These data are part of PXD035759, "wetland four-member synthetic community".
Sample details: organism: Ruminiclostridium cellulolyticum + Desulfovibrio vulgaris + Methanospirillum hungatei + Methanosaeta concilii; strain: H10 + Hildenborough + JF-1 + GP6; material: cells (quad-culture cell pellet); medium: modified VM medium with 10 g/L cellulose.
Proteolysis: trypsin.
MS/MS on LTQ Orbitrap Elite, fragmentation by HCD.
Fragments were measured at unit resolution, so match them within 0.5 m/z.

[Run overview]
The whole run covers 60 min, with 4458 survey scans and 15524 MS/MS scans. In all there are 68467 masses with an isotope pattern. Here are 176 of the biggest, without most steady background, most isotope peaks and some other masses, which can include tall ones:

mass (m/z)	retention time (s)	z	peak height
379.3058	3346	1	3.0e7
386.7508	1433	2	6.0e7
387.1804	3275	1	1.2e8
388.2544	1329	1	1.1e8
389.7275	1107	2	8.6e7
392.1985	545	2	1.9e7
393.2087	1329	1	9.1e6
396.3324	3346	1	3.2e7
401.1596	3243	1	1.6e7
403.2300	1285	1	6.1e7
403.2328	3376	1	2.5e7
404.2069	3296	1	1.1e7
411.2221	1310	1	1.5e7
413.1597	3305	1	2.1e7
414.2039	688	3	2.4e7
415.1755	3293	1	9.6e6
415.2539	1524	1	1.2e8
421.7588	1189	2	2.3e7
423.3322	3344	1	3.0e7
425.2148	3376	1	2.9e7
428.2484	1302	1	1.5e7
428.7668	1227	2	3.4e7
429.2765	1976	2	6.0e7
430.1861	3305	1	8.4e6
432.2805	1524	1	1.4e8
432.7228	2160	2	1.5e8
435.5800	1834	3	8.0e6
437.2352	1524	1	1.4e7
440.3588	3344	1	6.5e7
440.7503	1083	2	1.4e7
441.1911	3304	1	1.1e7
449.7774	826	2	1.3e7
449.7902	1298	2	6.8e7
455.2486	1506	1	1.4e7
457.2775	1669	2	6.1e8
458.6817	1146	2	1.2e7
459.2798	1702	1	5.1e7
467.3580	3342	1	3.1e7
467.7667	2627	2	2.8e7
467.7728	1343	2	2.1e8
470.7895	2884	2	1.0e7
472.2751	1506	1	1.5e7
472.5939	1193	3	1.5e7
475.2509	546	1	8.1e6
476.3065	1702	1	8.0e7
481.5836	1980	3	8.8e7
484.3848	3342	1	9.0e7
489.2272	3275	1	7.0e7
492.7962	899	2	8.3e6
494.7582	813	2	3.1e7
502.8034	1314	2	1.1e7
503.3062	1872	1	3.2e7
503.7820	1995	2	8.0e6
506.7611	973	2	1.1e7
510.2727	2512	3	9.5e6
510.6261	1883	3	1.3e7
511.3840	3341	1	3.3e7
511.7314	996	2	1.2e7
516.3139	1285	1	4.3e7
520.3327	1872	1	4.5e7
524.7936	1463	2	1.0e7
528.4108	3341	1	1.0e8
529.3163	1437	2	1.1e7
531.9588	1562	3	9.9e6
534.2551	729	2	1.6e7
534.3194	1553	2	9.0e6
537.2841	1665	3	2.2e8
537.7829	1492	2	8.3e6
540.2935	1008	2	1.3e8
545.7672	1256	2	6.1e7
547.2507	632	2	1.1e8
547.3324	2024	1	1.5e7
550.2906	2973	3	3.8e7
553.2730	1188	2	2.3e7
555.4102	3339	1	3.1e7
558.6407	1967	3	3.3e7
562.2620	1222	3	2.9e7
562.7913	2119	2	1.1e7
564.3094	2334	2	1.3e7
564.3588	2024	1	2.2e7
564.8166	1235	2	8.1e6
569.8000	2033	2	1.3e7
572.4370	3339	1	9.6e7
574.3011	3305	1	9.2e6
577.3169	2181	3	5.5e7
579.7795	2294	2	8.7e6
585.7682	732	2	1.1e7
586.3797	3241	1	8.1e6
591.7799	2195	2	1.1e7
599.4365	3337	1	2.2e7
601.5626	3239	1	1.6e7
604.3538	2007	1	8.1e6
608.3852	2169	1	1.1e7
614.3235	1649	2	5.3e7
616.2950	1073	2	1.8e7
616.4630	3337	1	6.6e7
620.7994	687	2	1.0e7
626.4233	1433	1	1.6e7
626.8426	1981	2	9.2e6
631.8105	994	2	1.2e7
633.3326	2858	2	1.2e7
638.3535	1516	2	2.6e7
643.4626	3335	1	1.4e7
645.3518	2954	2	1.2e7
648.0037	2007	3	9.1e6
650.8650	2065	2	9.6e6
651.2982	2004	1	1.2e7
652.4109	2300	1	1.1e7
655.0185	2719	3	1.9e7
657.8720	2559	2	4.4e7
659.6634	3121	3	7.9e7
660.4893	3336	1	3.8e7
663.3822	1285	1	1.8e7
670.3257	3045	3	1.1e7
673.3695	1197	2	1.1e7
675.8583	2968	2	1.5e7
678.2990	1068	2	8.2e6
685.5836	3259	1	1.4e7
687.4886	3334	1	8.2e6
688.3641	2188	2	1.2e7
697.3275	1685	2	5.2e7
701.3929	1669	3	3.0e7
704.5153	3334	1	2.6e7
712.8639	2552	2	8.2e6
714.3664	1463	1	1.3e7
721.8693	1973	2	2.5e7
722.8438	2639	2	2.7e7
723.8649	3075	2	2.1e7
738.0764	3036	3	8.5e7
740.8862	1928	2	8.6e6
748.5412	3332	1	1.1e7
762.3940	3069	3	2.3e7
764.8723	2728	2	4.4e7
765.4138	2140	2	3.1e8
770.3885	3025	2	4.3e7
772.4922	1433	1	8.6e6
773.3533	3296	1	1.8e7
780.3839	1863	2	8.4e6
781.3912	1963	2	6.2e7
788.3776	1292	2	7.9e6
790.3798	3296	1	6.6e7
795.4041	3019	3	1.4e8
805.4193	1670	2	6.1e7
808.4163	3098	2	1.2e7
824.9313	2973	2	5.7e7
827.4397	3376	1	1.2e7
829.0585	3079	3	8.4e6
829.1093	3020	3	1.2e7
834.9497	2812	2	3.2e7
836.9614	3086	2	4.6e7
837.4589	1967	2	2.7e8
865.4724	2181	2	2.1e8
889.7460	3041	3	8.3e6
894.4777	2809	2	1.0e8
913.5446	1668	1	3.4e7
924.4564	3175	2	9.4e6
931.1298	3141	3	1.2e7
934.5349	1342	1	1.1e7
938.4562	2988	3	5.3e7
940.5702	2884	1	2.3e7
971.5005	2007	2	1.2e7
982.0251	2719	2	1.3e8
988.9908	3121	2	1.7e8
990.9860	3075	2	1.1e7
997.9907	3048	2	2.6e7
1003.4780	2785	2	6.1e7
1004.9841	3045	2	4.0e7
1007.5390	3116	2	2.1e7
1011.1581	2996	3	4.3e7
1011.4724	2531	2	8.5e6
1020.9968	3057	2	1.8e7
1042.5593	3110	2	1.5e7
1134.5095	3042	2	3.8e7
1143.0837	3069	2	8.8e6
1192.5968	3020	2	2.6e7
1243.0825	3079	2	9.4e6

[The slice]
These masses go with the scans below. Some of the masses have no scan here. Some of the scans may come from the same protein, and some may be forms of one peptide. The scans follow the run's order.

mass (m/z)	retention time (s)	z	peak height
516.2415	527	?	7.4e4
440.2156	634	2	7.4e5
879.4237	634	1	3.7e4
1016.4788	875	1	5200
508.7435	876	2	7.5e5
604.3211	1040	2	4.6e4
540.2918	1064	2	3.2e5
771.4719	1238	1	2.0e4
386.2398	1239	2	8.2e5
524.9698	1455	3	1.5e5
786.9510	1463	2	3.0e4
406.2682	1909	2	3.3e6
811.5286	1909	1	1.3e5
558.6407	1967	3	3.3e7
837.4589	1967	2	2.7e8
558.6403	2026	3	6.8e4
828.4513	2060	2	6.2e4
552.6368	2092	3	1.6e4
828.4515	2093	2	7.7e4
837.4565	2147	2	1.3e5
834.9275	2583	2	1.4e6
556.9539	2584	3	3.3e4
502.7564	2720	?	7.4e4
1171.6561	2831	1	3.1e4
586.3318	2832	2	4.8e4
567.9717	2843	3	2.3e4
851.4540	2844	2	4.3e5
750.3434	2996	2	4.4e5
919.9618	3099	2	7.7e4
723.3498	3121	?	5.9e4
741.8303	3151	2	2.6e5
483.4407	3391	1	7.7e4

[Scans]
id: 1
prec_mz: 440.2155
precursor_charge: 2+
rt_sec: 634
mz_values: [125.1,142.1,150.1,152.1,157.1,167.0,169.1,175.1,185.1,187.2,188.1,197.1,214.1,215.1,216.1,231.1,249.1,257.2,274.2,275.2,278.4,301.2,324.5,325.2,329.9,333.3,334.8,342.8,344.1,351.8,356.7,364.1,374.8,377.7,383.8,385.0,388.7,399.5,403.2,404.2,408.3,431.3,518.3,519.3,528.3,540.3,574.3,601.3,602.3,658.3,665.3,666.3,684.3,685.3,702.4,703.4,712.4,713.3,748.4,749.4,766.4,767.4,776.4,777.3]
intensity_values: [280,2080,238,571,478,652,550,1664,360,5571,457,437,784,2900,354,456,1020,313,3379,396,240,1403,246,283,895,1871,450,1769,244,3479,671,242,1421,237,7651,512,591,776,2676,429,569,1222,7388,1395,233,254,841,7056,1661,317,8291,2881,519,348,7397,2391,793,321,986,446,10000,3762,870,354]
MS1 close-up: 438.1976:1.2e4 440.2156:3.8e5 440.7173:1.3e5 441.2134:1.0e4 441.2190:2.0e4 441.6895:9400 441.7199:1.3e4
Labelled peaks:
175.1  y1
274.2  y2
403.2  y3
518.3  y4
665.3  y5
333.3  y5²⁺
766.4  y6
383.8  y6²⁺
215.1  b2
257.2  y2-NH3
748.4  y6-H2O
374.8  y6-H2O²⁺
197.1  b2-H2O
344.1  b3-H2O
187.2  a2
431.3  parent-H2O²⁺
404.2  y3 isotope
519.3  y4 isotope
666.3  y5 isotope
767.4  y6 isotope
Sequence: ITM[+15.9949]DEVR
Estimated probability: 99%
From: Large ribosomal subunit protein uL11 (rplK, B8I5B5)

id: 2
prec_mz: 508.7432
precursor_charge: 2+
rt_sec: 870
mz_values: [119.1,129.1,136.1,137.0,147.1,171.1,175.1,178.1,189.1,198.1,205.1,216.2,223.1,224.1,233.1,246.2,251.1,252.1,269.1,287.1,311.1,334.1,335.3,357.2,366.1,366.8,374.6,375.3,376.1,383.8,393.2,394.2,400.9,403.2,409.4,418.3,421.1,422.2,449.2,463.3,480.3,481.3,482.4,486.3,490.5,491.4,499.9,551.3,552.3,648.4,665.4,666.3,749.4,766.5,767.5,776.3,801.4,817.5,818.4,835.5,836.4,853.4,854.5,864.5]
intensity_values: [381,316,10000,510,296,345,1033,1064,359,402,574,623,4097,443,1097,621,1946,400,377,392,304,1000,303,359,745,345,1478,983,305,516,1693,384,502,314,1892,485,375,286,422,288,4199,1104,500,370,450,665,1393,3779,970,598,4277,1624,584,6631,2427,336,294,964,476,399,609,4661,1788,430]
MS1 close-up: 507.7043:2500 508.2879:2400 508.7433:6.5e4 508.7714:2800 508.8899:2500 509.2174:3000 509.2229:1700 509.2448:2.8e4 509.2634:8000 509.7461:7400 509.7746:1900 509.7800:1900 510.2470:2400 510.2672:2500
Labelled peaks:
175.1  y1
246.2  y2
393.2  y3
480.3  y4
551.3  y5
665.4  y6
766.5  y7
853.4  y8
251.1  b2
375.3  y3-H2O
463.3  y4-NH3
648.4  y6-NH3
749.4  y7-NH3
835.5  y8-H2O
836.4  y8-NH3
233.1  b2-H2O
334.1  b3-H2O
449.2  b4-NH3
223.1  a2
499.9  parent-H2O²⁺
376.1  y3-H2O isotope
394.2  y3 isotope
481.3  y4 isotope
552.3  y5 isotope
666.3  y6 isotope
767.5  y7 isotope
854.5  y8 isotope
Sequence: YSTNASFAR
Estimated probability: 99%
From: Uncharacterized protein (Ccel_0835, B8I8H9)

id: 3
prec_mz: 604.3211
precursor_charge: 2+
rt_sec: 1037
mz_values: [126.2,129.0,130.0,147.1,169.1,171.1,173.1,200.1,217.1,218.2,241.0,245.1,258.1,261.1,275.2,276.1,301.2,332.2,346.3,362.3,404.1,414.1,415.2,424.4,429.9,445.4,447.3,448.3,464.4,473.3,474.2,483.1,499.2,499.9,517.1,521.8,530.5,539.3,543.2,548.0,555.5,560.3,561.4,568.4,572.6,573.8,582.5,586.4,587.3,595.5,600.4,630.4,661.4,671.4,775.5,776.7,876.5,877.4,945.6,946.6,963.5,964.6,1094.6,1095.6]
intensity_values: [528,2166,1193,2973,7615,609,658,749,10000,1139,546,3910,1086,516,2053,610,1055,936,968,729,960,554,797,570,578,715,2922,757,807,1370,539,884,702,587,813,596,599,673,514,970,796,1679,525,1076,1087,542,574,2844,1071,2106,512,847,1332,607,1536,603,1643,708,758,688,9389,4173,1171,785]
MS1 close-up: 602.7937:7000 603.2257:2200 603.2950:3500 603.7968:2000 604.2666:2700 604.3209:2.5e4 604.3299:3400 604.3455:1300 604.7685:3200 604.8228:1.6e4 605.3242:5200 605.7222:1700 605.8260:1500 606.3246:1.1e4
Labelled peaks:
147.1  y1
275.2  y2
346.3  y3
447.3  y4
560.3  y5
661.4  y6
775.5  y7
876.5  y8
963.5  y9
1094.6  y10
548.0  y10²⁺
245.1  b2
332.2  b3
129.0  y1-H2O
258.1  y2-NH3
945.6  y9-H2O
473.3  y9-H2O²⁺
415.2  b4-H2O
630.4  b6-H2O
217.1  a2
595.5  parent-H2O²⁺
448.3  y4 isotope
561.4  y5 isotope
776.7  y7 isotope
877.4  y8 isotope
964.6  y9 isotope
1095.6  y10 isotope
Sequence: LMSTNTITAKQ
Estimated probability: 99%
From: Uncharacterized protein (Ccel_0835, B8I8H9)

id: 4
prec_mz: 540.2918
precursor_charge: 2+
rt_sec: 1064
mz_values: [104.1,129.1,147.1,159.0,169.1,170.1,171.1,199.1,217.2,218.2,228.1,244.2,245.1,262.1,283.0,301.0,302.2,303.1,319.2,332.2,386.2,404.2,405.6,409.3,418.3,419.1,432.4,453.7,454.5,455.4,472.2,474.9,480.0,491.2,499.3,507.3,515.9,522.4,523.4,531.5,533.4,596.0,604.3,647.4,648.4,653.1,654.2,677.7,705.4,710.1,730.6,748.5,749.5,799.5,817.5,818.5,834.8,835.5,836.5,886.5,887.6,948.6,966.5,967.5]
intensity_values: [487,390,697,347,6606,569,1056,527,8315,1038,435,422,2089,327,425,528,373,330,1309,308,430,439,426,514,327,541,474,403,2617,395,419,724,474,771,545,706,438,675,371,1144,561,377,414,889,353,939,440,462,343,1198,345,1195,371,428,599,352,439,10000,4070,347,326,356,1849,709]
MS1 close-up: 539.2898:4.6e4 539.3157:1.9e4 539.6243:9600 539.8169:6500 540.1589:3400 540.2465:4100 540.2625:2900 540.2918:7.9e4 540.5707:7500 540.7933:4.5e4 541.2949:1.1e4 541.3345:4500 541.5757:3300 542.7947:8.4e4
Relative to scan 3, the neutral mass is about 128.06 Da lighter. Shared peaks include scan 3's b2 and b3. Moved by the same mass: scan 3's y2 to 147.1 (y1 here), y3 to 218.2 (y2 here), y4 to 319.2 (y3 here), y5 to 432.4 (y4 here), y6 to 533.4 (y5 here).
Labelled peaks:
147.1  y1
218.2  y2
319.2  y3
432.4  y4
533.4  y5
647.4  y6
748.5  y7
835.5  y8
418.3  y8²⁺
966.5  y9
245.1  b2
332.2  b3
817.5  y8-H2O
948.6  y9-H2O
217.2  a2
531.5  parent-H2O²⁺
104.1  Imm-M
749.5  y7 isotope
836.5  y8 isotope
967.5  y9 isotope
Sequence: LMSTNTITAK
Estimated probability: 99%
From: Uncharacterized protein (Ccel_0835, B8I8H9)

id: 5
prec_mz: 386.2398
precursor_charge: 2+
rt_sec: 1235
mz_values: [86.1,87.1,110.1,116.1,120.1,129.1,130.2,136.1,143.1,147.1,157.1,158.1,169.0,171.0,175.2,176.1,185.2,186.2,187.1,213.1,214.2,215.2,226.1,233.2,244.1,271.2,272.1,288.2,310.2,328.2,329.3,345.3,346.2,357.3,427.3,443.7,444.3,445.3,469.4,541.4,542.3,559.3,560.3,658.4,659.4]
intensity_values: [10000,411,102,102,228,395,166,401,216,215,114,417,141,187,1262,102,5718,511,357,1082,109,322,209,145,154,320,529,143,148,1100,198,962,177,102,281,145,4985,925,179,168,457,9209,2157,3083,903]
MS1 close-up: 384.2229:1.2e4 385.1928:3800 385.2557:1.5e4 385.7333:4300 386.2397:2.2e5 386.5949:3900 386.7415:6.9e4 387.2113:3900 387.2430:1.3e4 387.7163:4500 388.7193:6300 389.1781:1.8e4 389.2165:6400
Labelled peaks:
175.2  y1
288.2  y2
345.3  y3
444.3  y4
559.3  y5
658.4  y6
213.1  b2
328.2  b3
158.1  y1-NH3
542.3  y5-NH3
185.2  a2
445.3  y4 isotope
560.3  y5 isotope
659.4  y6 isotope
Sequence: IVDVGLR
Estimated probability: 98%
From: Orn/DAP/Arg decarboxylase 2 (Ccel_3255, B8I0Y8)

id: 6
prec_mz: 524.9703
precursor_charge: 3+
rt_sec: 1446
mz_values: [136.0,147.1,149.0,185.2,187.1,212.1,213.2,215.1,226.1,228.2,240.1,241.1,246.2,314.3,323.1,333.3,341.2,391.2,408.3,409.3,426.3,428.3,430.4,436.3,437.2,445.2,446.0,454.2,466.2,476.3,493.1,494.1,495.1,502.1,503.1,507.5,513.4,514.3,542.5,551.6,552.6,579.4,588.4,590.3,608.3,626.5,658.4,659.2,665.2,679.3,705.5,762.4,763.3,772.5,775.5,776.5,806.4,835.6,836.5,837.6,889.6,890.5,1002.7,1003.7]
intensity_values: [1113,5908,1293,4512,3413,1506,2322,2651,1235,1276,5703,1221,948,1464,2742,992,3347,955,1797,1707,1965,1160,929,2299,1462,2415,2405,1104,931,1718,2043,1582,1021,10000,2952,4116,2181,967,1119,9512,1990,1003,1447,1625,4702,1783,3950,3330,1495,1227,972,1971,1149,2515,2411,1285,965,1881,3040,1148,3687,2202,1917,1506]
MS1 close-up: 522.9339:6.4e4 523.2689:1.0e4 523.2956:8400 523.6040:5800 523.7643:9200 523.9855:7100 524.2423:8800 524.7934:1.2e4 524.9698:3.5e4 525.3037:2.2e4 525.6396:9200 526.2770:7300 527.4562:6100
Labelled peaks:
147.1  y1
246.2  y2
775.5  y7
889.6  y8
445.2  y8²⁺
1002.7  y9
502.1  y9²⁺
551.6  y10²⁺
658.4  y12²⁺
228.2  y2-H2O
240.1  b2-H2O
454.2  b4-H2O
341.2  y3-H2O or b3-H2O
608.3  y11²⁺ or b11²⁺
776.5  y7 isotope
890.5  y8 isotope
1003.7  y9 isotope
Sequence: EQTLVLNSSNKLVK
Estimated probability: 99%
From: Heat shock protein Hsp90 (Ccel_0492, B8I6I2)

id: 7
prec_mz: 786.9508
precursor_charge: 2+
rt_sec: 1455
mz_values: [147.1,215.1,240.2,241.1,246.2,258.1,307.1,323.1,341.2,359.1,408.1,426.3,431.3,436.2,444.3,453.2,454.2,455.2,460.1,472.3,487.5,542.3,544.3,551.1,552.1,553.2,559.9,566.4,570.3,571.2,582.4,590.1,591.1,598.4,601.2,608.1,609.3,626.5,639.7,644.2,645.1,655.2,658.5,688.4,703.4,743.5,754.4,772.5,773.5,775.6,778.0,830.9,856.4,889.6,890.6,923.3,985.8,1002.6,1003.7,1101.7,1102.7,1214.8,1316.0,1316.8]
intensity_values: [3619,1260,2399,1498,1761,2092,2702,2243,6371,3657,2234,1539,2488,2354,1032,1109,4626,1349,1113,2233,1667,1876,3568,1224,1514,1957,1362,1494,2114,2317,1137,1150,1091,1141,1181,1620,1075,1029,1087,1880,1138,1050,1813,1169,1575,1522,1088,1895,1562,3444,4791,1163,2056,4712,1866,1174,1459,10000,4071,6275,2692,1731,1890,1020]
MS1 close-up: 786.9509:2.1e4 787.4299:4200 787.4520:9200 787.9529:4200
The same neutral mass as scan 6, at another charge and at about the same time. The peaks in common include scan 6's y1, y2, y7, y8, y9 and y12²⁺.
Labelled peaks:
147.1  y1
246.2  y2
487.5  y4
601.2  y5
688.4  y6
775.6  y7
889.6  y8
1002.6  y9
1101.7  y10
1214.8  y11
1316.0  y12
658.5  y12²⁺
258.1  b2
359.1  b3
472.3  b4
571.2  b5
240.2  b2-H2O
454.2  b4-H2O
553.2  b5-H2O
444.3  a4
341.2  b3-H2O or y3-H2O
608.1  y11²⁺ or b11²⁺
778.0  parent-H2O²⁺
890.6  y8 isotope
1003.7  y9 isotope
1102.7  y10 isotope
1316.8  y12 isotope
Sequence: EQTLVLNSSNKLVK
Estimated probability: 99%
From: Heat shock protein Hsp90 (Ccel_0492, B8I6I2)

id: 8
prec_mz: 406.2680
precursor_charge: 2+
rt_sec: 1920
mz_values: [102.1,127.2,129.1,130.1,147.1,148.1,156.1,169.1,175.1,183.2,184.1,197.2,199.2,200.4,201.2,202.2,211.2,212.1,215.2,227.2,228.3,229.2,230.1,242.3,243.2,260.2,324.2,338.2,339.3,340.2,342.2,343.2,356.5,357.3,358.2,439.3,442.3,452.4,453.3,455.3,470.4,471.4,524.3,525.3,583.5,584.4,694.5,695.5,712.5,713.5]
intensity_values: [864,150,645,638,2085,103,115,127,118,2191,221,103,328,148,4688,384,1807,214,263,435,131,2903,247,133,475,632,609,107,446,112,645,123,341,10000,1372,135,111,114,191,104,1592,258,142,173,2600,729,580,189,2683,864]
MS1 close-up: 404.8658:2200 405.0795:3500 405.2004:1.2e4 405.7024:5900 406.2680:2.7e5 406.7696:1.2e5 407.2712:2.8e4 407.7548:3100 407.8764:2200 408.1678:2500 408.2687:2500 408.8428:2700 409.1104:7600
Labelled peaks:
147.1  y1
260.2  y2
357.3  y3
470.4  y4
583.5  y5
712.5  y6
229.2  b2
342.2  b3
129.1  y1-H2O
243.2  y2-NH3
339.3  y3-H2O
694.5  y6-H2O
211.2  b2-H2O
324.2  b3-H2O
201.2  a2
358.2  y3 isotope
471.4  y4 isotope
584.4  y5 isotope
713.5  y6 isotope
Sequence: VELLPIK
Estimated probability: 99%
From: Sporulation protein YtfJ (Ccel_0378, B8I5U6)

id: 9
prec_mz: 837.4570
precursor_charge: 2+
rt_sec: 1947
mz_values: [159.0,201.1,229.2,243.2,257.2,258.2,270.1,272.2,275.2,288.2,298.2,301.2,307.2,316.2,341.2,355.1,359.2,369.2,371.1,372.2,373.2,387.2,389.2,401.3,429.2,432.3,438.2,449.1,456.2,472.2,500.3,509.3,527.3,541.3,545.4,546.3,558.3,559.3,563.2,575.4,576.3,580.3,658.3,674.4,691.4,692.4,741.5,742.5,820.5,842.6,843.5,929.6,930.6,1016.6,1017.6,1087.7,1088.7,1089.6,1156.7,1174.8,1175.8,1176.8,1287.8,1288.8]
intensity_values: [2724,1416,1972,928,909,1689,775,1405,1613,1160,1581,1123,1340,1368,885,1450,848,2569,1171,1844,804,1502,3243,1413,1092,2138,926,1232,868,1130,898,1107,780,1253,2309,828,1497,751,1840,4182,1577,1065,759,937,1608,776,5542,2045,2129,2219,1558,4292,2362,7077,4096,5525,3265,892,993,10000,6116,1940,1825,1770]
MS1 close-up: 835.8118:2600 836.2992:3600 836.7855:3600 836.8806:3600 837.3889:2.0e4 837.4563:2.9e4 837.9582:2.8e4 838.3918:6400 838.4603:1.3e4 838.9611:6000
Labelled peaks:
432.3  y4
545.4  y5
741.5  y7
842.6  y8
929.6  y9
1016.6  y10
1087.7  y11
1174.8  y12
1287.8  y13
229.2  b2
316.2  b3
387.2  b4
500.3  b5
658.3  b7
527.3  y5-H2O
1156.7  y12-H2O
298.2  b3-H2O
369.2  b4-H2O
288.2  a3
359.2  a4
546.3  y5 isotope
742.5  y7 isotope
843.5  y8 isotope
930.6  y9 isotope
1017.6  y10 isotope
1088.7  y11 isotope
1175.8  y12 isotope
1288.8  y13 isotope
Sequence: VESALSASSTPVIGTVR
Estimated probability: 99%
From: Uncharacterized protein (Ccel_0835, B8I8H9)

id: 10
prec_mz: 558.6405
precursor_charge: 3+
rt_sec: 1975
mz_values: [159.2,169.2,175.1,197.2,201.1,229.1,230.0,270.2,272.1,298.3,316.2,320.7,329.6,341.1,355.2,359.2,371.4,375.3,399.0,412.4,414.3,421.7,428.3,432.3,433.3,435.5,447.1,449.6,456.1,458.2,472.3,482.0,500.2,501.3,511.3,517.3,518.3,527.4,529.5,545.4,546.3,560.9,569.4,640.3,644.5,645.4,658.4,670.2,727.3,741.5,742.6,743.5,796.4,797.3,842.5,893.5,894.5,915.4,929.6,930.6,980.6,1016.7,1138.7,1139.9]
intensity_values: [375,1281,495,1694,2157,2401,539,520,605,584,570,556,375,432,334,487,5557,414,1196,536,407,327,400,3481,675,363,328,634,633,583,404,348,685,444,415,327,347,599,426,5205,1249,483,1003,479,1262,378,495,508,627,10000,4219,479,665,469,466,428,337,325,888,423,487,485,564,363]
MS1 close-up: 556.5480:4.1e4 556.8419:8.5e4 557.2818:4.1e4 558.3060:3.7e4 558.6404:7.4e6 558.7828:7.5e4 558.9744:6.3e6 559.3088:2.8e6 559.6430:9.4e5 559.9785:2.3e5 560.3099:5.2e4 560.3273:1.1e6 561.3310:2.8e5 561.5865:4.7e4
The same neutral mass as scan 9, at another charge and at about the same time. The peaks in common include scan 9's b3, b7, y4, y5, y7, y8, y9 and y10.
Labelled peaks:
175.1  y1
375.3  y3
432.3  y4
545.4  y5
644.5  y6
741.5  y7
371.4  y7²⁺
842.5  y8
929.6  y9
1016.7  y10
229.1  b2
316.2  b3
658.4  b7
414.3  y4-H2O
527.4  y5-H2O
298.3  b3-H2O
569.4  b6-H2O
915.4  b10-H2O
201.1  a2
433.3  y4 isotope
546.3  y5 isotope
645.4  y6 isotope
742.6  y7 isotope
930.6  y9 isotope
Sequence: VESALSASSTPVIGTVR
Estimated probability: 99%
From: Uncharacterized protein (Ccel_0835, B8I8H9)

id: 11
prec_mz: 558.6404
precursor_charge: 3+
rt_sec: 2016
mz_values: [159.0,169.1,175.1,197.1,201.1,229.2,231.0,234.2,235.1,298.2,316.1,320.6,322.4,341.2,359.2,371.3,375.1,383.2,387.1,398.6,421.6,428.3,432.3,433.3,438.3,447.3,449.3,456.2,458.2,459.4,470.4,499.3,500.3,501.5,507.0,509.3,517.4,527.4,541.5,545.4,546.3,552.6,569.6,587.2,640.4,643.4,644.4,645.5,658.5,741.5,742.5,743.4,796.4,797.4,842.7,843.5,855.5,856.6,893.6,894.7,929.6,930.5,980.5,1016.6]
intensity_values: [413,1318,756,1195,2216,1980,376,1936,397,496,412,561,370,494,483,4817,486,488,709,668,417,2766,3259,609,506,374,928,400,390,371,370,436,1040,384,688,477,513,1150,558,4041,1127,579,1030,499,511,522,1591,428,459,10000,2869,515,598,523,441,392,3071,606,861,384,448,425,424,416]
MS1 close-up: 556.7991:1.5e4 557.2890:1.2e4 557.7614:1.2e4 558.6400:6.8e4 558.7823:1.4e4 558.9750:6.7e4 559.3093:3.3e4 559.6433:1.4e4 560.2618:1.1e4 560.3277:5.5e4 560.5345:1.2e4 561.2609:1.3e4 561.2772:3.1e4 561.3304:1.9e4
Same neutral mass as scan 9, at another charge. Shared peaks include that scan's b5, b7, y4, y5, y7, y8, y9 and y10.
Labelled peaks:
175.1  y1
432.3  y4
545.4  y5
644.4  y6
741.5  y7
371.3  y7²⁺
842.7  y8
929.6  y9
1016.6  y10
229.2  b2
316.1  b3
500.3  b5
658.5  b7
527.4  y5-H2O
298.2  b3-H2O
640.4  b7-H2O
201.1  a2
359.2  a4
433.3  y4 isotope
546.3  y5 isotope
645.5  y6 isotope
742.5  y7 isotope
Sequence: VESALSASSTPVIGTVR
Estimated probability: 99%
From: Uncharacterized protein (Ccel_0835, B8I8H9)

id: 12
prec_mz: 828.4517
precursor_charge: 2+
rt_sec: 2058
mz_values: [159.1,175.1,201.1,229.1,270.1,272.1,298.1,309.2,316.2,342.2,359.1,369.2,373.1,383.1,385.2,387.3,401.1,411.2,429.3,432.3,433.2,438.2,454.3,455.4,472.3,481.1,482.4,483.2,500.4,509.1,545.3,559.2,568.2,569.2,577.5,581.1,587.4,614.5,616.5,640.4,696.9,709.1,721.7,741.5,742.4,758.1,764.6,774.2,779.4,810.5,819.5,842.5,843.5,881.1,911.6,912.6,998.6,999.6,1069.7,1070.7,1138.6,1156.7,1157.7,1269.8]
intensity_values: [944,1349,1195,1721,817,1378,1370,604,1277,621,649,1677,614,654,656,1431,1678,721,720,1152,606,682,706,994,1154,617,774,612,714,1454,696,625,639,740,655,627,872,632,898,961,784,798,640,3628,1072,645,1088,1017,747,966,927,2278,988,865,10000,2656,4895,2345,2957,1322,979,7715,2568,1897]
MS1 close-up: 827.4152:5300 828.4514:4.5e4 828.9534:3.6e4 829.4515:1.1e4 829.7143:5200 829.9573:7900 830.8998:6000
Relative to scan 11, this peptide measures about 18.01 Da lighter. Shared peaks include that scan's b2, b3, b5, y1, y4, y5, y7 and y8. Moved by the same mass: that scan's y9 to 911.6, y10 to 998.6.
Labelled peaks:
175.1  y1
432.3  y4
545.3  y5
741.5  y7
842.5  y8
911.6  y9
998.6  y10
1069.7  y11
1156.7  y12
1269.8  y13
229.1  b2
316.2  b3
387.3  b4
500.4  b5
587.4  b6
1138.6  y12-H2O
298.1  b3-H2O
369.2  b4-H2O
482.4  b5-H2O
569.2  b6-H2O
640.4  b7-H2O
201.1  a2
359.1  a4
472.3  a5
819.5  parent-H2O²⁺
742.4  y7 isotope
843.5  y8 isotope
912.6  y9 isotope
999.6  y10 isotope
1070.7  y11 isotope
1157.7  y12 isotope
Sequence: VESALSASS[-18.0106]TPVIGTVR
Estimated probability: 80%
Other contenders: VESALSAS[-18.0106]STPVIGTVR (confidence 5%)
Positional isomers that this scan does not fully resolve.
From: Uncharacterized protein (Ccel_0835, B8I8H9)

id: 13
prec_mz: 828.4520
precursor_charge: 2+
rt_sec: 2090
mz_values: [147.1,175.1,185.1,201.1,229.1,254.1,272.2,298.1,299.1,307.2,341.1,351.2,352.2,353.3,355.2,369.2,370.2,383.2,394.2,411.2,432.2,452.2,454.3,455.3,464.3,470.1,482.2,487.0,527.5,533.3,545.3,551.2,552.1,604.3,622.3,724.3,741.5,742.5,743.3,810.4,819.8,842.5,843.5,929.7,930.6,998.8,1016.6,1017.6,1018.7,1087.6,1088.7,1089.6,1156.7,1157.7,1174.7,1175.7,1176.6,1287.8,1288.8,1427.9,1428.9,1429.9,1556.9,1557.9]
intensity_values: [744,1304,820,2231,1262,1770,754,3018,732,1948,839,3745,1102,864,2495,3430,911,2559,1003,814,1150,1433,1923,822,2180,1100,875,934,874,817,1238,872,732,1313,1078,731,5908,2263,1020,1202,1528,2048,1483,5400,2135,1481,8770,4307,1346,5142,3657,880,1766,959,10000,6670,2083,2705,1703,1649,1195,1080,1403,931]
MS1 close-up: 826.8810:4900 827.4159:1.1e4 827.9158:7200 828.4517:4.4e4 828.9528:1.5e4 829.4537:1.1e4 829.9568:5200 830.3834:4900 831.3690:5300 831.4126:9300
Against scan 11, this peptide measures about 18.01 Da lighter. Recurring here: that scan's b2, y1, y4, y5, y7, y8, y9 and y10. Shifted by that mass: that scan's b3 to 298.1, b5 to 482.2.
Labelled peaks:
175.1  y1
432.2  y4
545.3  y5
741.5  y7
842.5  y8
929.7  y9
1016.6  y10
1087.6  y11
1174.7  y12
1287.8  y13
1427.9  y15
1556.9  y16
229.1  b2
298.1  b3
369.2  b4
482.2  b5
724.3  y7-NH3
1156.7  y12-H2O
351.2  b4-H2O
464.3  b5-H2O
622.3  b7-H2O
201.1  a2
341.1  a4
454.3  a5
819.8  parent-H2O²⁺
352.2  b4-H2O isotope
370.2  b4 isotope
742.5  y7 isotope
930.6  y9 isotope
1017.6  y10 isotope
1088.7  y11 isotope
1157.7  y12-H2O isotope
1175.7  y12 isotope
1288.8  y13 isotope
1428.9  y15 isotope
1557.9  y16 isotope
Sequence: VES[-18.0106]ALSASSTPVIGTVR
Estimated probability: 85%
From: Uncharacterized protein (Ccel_0835, B8I8H9)

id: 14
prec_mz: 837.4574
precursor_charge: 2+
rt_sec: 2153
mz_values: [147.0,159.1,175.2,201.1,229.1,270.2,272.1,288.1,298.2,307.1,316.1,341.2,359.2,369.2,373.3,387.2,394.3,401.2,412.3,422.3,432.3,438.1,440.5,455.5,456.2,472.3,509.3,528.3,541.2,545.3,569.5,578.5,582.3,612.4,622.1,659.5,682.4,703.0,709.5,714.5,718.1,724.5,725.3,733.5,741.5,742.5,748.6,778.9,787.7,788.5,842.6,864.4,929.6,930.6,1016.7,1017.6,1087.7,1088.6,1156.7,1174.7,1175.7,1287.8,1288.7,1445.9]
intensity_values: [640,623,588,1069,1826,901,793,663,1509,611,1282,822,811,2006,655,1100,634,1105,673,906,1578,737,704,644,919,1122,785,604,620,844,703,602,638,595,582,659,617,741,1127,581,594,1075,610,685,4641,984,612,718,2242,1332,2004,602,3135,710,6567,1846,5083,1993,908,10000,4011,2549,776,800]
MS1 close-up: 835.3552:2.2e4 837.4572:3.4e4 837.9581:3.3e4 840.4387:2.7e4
The same neutral mass as scan 10, at another charge, but 3 min later. Recurring here: scan 10's b3, y1, y4, y5, y7, y8, y9 and y10.
Labelled peaks:
175.2  y1
432.3  y4
545.3  y5
741.5  y7
842.6  y8
422.3  y8²⁺
929.6  y9
1016.7  y10
1087.7  y11
1174.7  y12
1287.8  y13
1445.9  y15
229.1  b2
316.1  b3
387.2  b4
528.3  y5-NH3
724.5  y7-NH3
1156.7  y12-H2O
714.5  y15-H2O²⁺
298.2  b3-H2O
369.2  b4-H2O
201.1  a2
288.1  a3
359.2  a4
472.3  a5
725.3  y7-NH3 isotope
742.5  y7 isotope
930.6  y9 isotope
1017.6  y10 isotope
1088.6  y11 isotope
1175.7  y12 isotope
1288.7  y13 isotope
Sequence: VESALSASSTPVIGTVR
Estimated probability: 99%
From: Uncharacterized protein (Ccel_0835, B8I8H9)

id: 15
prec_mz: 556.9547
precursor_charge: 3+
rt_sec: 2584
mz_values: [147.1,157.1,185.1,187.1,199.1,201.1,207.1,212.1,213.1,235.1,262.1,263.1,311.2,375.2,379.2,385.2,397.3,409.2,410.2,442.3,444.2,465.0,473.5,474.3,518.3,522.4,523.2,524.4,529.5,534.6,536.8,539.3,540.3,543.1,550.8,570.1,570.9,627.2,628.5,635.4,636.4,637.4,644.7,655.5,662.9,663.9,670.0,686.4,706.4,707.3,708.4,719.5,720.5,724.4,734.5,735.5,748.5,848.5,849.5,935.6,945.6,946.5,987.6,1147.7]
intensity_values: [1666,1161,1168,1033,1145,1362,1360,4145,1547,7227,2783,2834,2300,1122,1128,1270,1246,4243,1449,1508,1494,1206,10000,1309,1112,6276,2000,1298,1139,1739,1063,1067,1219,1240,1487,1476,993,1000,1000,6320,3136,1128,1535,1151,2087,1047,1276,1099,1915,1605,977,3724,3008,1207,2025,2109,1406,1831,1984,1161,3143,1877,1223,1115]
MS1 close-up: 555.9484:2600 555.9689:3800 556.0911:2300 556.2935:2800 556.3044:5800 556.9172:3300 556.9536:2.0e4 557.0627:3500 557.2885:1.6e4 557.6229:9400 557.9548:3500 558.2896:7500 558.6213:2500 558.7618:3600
Labelled peaks:
147.1  y1
262.1  y2
409.2  y3
635.4  y5
734.5  y6
848.5  y7
945.6  y8
473.5  y8²⁺
263.1  b2
724.4  b7
706.4  b7-H2O
235.1  a2
522.4  y4 or b5
1147.7  y10 or b11
410.2  y3 isotope
636.4  y5 isotope
946.5  y8 isotope
Sequence: VYTGTN[+0.9840]SPNVLLFDK
Estimated probability: 80%
Other contenders: VYTGTNSPN[+0.9840]VLLFDK (confidence 10%)
Positional isomers that this scan does not fully resolve.
From: Uncharacterized protein (Ccel_0835, B8I8H9)

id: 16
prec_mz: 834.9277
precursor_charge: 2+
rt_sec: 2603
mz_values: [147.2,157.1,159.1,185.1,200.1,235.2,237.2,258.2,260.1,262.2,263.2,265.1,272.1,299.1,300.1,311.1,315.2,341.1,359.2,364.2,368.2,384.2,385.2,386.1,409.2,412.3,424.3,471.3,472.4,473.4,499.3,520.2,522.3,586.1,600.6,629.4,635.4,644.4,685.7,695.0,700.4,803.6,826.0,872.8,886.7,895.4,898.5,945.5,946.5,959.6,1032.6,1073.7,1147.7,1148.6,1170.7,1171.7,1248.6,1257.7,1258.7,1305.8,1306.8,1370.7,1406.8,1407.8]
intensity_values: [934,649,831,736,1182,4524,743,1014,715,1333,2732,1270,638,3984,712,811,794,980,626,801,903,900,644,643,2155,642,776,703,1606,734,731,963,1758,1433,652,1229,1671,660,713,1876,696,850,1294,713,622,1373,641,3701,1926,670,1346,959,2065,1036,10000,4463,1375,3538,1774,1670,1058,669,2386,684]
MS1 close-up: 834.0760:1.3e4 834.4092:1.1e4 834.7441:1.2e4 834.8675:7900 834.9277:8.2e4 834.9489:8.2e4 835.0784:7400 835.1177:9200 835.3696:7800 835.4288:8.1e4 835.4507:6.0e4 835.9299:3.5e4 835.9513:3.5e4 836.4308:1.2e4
Labelled peaks:
147.2  y1
262.2  y2
409.2  y3
635.4  y5
945.5  y8
1032.6  y9
1248.6  y11
1305.8  y12
1406.8  y13
263.2  b2
364.2  b3
1407.8  b13
644.4  y12-H2O²⁺
695.0  y13-H2O²⁺
235.2  a2
522.3  b5 or y4
1147.7  y10 or b11
826.0  parent-H2O²⁺
946.5  y8 isotope
1306.8  y12 isotope
Sequence: VYTGTN[+0.9840]SPNVLLFDK
Estimated probability: 98%
From: Uncharacterized protein (Ccel_0835, B8I8H9)

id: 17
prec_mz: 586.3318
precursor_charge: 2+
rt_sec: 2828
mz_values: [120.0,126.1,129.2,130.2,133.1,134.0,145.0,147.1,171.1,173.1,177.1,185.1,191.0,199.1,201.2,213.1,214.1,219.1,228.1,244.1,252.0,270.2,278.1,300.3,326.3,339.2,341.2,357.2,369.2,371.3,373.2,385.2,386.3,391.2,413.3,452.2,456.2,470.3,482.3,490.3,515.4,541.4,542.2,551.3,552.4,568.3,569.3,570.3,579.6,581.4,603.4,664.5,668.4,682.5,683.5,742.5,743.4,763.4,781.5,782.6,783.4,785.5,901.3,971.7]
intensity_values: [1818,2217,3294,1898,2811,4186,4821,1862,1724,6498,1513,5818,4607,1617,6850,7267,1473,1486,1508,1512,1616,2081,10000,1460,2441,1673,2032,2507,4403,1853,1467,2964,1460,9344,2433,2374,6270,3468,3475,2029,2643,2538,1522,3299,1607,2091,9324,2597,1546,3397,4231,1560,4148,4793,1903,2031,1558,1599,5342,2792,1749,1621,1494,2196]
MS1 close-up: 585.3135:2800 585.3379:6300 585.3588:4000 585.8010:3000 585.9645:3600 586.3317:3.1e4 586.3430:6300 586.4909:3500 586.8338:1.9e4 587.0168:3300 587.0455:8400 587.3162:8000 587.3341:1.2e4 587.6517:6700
Labelled peaks:
134.0  y1
191.0  y2
278.1  y3
391.2  y4
490.3  y5
603.4  y6
971.7  y10
201.2  b2
470.3  b5
569.3  b6
682.5  b7
781.5  b8
373.2  y4-H2O
452.2  b5-H2O
551.3  b6-H2O
664.5  b7-H2O
763.4  b8-H2O
173.1  a2
270.2  a3
371.3  a4
541.4  a6
552.4  b6-H2O isotope
570.3  b6 isotope
683.5  b7 isotope
782.6  b8 isotope
Sequence: ISPTAVLVISGD
Estimated probability: 98%
From: Sporulation protein YtfJ (Ccel_0378, B8I5U6)

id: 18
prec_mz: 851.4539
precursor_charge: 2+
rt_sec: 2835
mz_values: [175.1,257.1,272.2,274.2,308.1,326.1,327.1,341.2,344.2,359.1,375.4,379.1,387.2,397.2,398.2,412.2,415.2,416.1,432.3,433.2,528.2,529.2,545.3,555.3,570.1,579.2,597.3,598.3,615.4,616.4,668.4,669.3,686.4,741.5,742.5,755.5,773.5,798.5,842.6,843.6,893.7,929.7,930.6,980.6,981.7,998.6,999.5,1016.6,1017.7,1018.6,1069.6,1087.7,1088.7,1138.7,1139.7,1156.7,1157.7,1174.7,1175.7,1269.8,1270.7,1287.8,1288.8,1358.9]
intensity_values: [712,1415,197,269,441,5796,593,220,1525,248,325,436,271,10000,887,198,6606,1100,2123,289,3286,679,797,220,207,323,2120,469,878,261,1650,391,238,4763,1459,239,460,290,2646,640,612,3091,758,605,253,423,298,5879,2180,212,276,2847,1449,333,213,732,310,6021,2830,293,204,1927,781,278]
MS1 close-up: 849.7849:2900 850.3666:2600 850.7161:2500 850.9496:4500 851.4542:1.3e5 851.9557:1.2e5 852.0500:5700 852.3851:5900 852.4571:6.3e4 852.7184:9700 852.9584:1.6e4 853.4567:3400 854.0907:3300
Relative to scan 14, this peptide measures about 27.99 Da heavier. Shared peaks include scan 14's y5, y7, y8, y9, y10, y11, y12 and y13. Shifted by that mass: that scan's b2 to 257.1, b3 to 344.2, b4 to 415.2.
Labelled peaks:
175.1  y1
274.2  y2
375.4  y3
432.3  y4
545.3  y5
741.5  y7
842.6  y8
929.7  y9
1016.6  y10
1087.7  y11
1174.7  y12
1287.8  y13
1358.9  y14
257.1  b2
344.2  b3
415.2  b4
528.2  b5
615.4  b6
686.4  b7
773.5  b8
998.6  y10-H2O
1069.6  y11-H2O
1156.7  y12-H2O
1269.8  y13-H2O
326.1  b3-H2O
397.2  b4-H2O
597.3  b6-H2O
668.4  b7-H2O
755.5  b8-H2O
387.2  a4
398.2  b4-H2O isotope
416.1  b4 isotope
433.2  y4 isotope
529.2  b5 isotope
616.4  b6 isotope
742.5  y7 isotope
843.6  y8 isotope
930.6  y9 isotope
1017.7  y10 isotope
1088.7  y11 isotope
1175.7  y12 isotope
1288.8  y13 isotope
Sequence: [+27.9949]-VESALSASSTPVIGTVR
Estimated probability: 85%
From: Uncharacterized protein (Ccel_0835, B8I8H9)

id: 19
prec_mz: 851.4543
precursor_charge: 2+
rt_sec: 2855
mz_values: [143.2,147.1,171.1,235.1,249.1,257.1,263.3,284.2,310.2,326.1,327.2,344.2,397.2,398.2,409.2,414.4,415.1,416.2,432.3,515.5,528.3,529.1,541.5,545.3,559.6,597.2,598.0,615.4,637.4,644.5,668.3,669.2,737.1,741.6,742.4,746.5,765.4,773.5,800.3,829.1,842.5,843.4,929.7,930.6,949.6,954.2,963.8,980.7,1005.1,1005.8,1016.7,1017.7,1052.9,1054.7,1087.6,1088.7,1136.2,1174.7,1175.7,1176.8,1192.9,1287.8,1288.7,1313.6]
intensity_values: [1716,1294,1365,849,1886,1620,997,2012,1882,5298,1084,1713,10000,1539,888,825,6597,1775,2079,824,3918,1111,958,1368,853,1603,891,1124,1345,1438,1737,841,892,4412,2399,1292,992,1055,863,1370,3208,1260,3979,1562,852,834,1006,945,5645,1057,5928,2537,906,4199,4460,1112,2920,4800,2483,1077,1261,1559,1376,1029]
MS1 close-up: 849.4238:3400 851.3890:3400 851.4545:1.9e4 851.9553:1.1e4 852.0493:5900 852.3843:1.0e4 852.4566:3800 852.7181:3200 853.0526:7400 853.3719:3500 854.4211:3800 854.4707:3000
Same precursor as scan 18 and at about the same time. The peaks in common include scan 18's y4, y5, y7, y9, y10, y11, y12 and y13.
Labelled peaks:
432.3  y4
545.3  y5
741.6  y7
929.7  y9
1016.7  y10
1087.6  y11
1174.7  y12
1287.8  y13
257.1  b2
344.2  b3
415.1  b4
528.3  b5
615.4  b6
773.5  b8
326.1  b3-H2O
397.2  b4-H2O
668.3  b7-H2O
644.5  y6 or y13²⁺
398.2  b4-H2O isotope
416.2  b4 isotope
529.1  b5 isotope
669.2  b7-H2O isotope
742.4  y7 isotope
930.6  y9 isotope
1017.7  y10 isotope
1088.7  y11 isotope
1175.7  y12 isotope
1288.7  y13 isotope
Sequence: [+27.9949]-VESALSASSTPVIGTVR
Estimated probability: 85%
From: Uncharacterized protein (Ccel_0835, B8I8H9)

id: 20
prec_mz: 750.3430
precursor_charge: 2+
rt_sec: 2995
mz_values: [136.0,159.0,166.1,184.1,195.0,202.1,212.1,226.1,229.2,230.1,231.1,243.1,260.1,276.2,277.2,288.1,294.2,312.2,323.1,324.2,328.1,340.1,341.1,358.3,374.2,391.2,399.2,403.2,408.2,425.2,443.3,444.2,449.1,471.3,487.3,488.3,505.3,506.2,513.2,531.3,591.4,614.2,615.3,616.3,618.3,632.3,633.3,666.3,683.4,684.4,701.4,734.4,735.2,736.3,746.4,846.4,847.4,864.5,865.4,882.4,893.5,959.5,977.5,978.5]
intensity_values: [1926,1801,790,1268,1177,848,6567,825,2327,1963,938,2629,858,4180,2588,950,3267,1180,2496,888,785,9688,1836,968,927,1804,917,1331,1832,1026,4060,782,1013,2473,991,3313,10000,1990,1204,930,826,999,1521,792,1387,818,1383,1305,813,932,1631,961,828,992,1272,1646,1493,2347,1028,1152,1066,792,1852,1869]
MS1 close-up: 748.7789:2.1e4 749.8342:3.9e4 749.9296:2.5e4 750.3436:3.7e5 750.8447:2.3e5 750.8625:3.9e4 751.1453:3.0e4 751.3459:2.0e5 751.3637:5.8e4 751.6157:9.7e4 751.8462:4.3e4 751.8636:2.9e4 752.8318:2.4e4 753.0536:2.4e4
Labelled peaks:
166.1  y1
294.2  y2
408.2  y3
505.3  y4
618.3  y5
531.3  b4
632.3  b5
882.4  b7
276.2  y2-H2O
391.2  y3-NH3
487.3  y4-H2O
488.3  y4-NH3
212.1  b2-H2O
399.2  b3-NH3
513.2  b4-H2O
614.2  b5-H2O
615.3  b5-NH3
864.5  b7-H2O
977.5  b8-H2O
978.5  b8-NH3
202.1  a2
136.0  Imm-Y
159.0  Imm-W
506.2  y4 isotope
616.3  b5-NH3 isotope
Sequence: QTWDTSYIPNQF
Estimated probability: 99%
From: Uncharacterized protein (Ccel_0835, B8I8H9)

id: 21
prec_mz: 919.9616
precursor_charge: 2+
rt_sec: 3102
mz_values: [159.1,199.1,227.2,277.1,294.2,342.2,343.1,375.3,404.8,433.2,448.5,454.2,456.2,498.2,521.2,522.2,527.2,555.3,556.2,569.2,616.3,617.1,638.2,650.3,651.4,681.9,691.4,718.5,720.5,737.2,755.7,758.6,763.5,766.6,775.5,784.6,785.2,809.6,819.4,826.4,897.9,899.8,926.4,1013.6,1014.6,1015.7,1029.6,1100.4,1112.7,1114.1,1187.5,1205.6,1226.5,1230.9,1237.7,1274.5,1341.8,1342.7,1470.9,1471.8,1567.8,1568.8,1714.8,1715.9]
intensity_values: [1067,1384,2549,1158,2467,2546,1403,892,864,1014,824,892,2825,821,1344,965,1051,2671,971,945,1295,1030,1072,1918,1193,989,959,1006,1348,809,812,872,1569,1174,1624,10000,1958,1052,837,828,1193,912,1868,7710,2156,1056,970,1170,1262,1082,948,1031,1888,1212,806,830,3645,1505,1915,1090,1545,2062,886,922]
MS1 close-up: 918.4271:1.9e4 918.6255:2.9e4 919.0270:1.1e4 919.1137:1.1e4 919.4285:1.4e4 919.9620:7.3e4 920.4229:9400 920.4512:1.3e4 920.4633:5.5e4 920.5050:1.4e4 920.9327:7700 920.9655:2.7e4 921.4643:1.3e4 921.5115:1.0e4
Labelled peaks:
294.2  y2
521.2  y4
650.3  y5
763.5  y6
926.4  y7
1013.6  y8
1112.7  y9
1226.5  y10
1341.8  y11
1470.9  y12
1567.8  y13
784.6  y13²⁺
159.1  b2
498.2  b5
826.4  b8
277.1  y2-NH3
1014.6  y8 isotope
1342.7  y11 isotope
1471.8  y12 isotope
Sequence: TGIPEDNVSYLENLFK
Estimated probability: 99%
From: Heat shock protein Hsp90 (Ccel_0492, B8I6I2)

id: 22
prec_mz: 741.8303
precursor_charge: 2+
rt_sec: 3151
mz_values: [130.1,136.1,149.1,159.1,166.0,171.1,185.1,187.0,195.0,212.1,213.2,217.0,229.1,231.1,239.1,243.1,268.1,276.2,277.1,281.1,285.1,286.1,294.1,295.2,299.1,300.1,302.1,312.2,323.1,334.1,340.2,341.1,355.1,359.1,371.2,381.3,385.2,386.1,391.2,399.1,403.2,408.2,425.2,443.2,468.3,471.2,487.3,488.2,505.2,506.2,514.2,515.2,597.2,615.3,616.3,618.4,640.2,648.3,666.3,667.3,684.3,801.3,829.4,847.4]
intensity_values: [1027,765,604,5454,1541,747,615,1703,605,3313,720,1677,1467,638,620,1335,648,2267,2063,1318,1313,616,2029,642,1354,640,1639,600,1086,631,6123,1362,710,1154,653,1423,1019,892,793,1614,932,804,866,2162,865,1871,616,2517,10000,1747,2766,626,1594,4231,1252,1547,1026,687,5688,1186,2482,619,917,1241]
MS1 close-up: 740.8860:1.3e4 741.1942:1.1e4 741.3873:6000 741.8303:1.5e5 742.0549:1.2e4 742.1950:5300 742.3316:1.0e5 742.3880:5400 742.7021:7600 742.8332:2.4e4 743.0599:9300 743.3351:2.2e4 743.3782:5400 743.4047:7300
Compared with scan 20, the neutral mass is about 17.03 Da lighter. Shared peaks include scan 20's y1, y2, y3, y4 and y5. Moved by the same mass: scan 20's b4 to 514.2, b5 to 615.3.
Labelled peaks:
166.0  y1
294.1  y2
408.2  y3
505.2  y4
618.4  y5
399.1  b3
514.2  b4
615.3  b5
149.1  y1-NH3
276.2  y2-H2O
391.2  y3-NH3
487.3  y4-H2O
488.2  y4-NH3
195.0  b2-H2O
597.2  b5-H2O
684.3  b6-H2O
185.1  a2
371.2  a3
136.1  Imm-Y
159.1  Imm-W
506.2  y4 isotope
515.2  b4 isotope
616.3  b5 isotope
Sequence: [-17.0265]-QTWDTSYIPNQF
Estimated probability: 99%
From: Uncharacterized protein (Ccel_0835, B8I8H9)

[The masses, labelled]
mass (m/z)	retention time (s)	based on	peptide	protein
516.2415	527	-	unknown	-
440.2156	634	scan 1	ITM[+15.9949]DEVR	rplK
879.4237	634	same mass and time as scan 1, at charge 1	ITM[+15.9949]DEVR	rplK
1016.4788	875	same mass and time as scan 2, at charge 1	YSTNASFAR	Uncharacterized protein (B8I8H9)
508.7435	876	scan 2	YSTNASFAR	Uncharacterized protein (B8I8H9)
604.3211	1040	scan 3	LMSTNTITAKQ	Uncharacterized protein (B8I8H9)
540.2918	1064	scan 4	LMSTNTITAK	Uncharacterized protein (B8I8H9)
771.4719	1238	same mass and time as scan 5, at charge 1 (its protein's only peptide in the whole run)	IVDVGLR	Orn/DAP/Arg decarboxylase 2 (B8I0Y8) (rests on one peptide)
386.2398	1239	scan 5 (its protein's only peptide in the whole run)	IVDVGLR	Orn/DAP/Arg decarboxylase 2 (B8I0Y8) (rests on one peptide)
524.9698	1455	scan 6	EQTLVLNSSNKLVK	Heat shock protein Hsp90 (B8I6I2)
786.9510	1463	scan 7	EQTLVLNSSNKLVK	Heat shock protein Hsp90 (B8I6I2)
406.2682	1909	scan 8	VELLPIK	Sporulation protein YtfJ (B8I5U6)
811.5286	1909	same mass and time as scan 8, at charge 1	VELLPIK	Sporulation protein YtfJ (B8I5U6)
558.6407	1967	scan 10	VESALSASSTPVIGTVR	Uncharacterized protein (B8I8H9)
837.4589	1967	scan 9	VESALSASSTPVIGTVR	Uncharacterized protein (B8I8H9)
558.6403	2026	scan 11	VESALSASSTPVIGTVR	Uncharacterized protein (B8I8H9)
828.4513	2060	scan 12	VESALSASS[-18.0106]TPVIGTVR (site uncertain)	Uncharacterized protein (B8I8H9)
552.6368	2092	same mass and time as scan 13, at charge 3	VES[-18.0106]ALSASSTPVIGTVR	Uncharacterized protein (B8I8H9)
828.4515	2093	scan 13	VES[-18.0106]ALSASSTPVIGTVR	Uncharacterized protein (B8I8H9)
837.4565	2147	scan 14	VESALSASSTPVIGTVR	Uncharacterized protein (B8I8H9)
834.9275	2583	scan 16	VYTGTN[+0.9840]SPNVLLFDK	Uncharacterized protein (B8I8H9)
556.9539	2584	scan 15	VYTGTN[+0.9840]SPNVLLFDK (site uncertain)	Uncharacterized protein (B8I8H9)
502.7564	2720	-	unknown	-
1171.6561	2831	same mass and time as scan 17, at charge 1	ISPTAVLVISGD	Sporulation protein YtfJ (B8I5U6)
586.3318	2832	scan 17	ISPTAVLVISGD	Sporulation protein YtfJ (B8I5U6)
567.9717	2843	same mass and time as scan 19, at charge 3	[+27.9949]-VESALSASSTPVIGTVR	Uncharacterized protein (B8I8H9)
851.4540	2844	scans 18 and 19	[+27.9949]-VESALSASSTPVIGTVR	Uncharacterized protein (B8I8H9)
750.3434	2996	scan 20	QTWDTSYIPNQF	Uncharacterized protein (B8I8H9)
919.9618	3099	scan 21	TGIPEDNVSYLENLFK	Heat shock protein Hsp90 (B8I6I2)
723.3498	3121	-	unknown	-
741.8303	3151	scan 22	[-17.0265]-QTWDTSYIPNQF	Uncharacterized protein (B8I8H9)
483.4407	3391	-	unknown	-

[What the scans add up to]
- Scans 2, 3, 4, 9, 10, 11, 12, 13, 14, 15, 16, 18, 19, 20 and 22: 6 peptides of Uncharacterized protein (Ccel_0835, B8I8H9). These scans cover residues 124-140, 155-163, 172-186 and 236-257 of its 257 residues.
- Scans 6, 7 and 21: 2 peptides of Heat shock protein Hsp90 (Ccel_0492, B8I6I2). These scans cover residues 501-516 and 568-581 of its 634 residues.
- Scans 8 and 17: 2 peptides of Sporulation protein YtfJ (Ccel_0378, B8I5U6). These scans cover residues 75-86 and 88-94 of its 129 residues.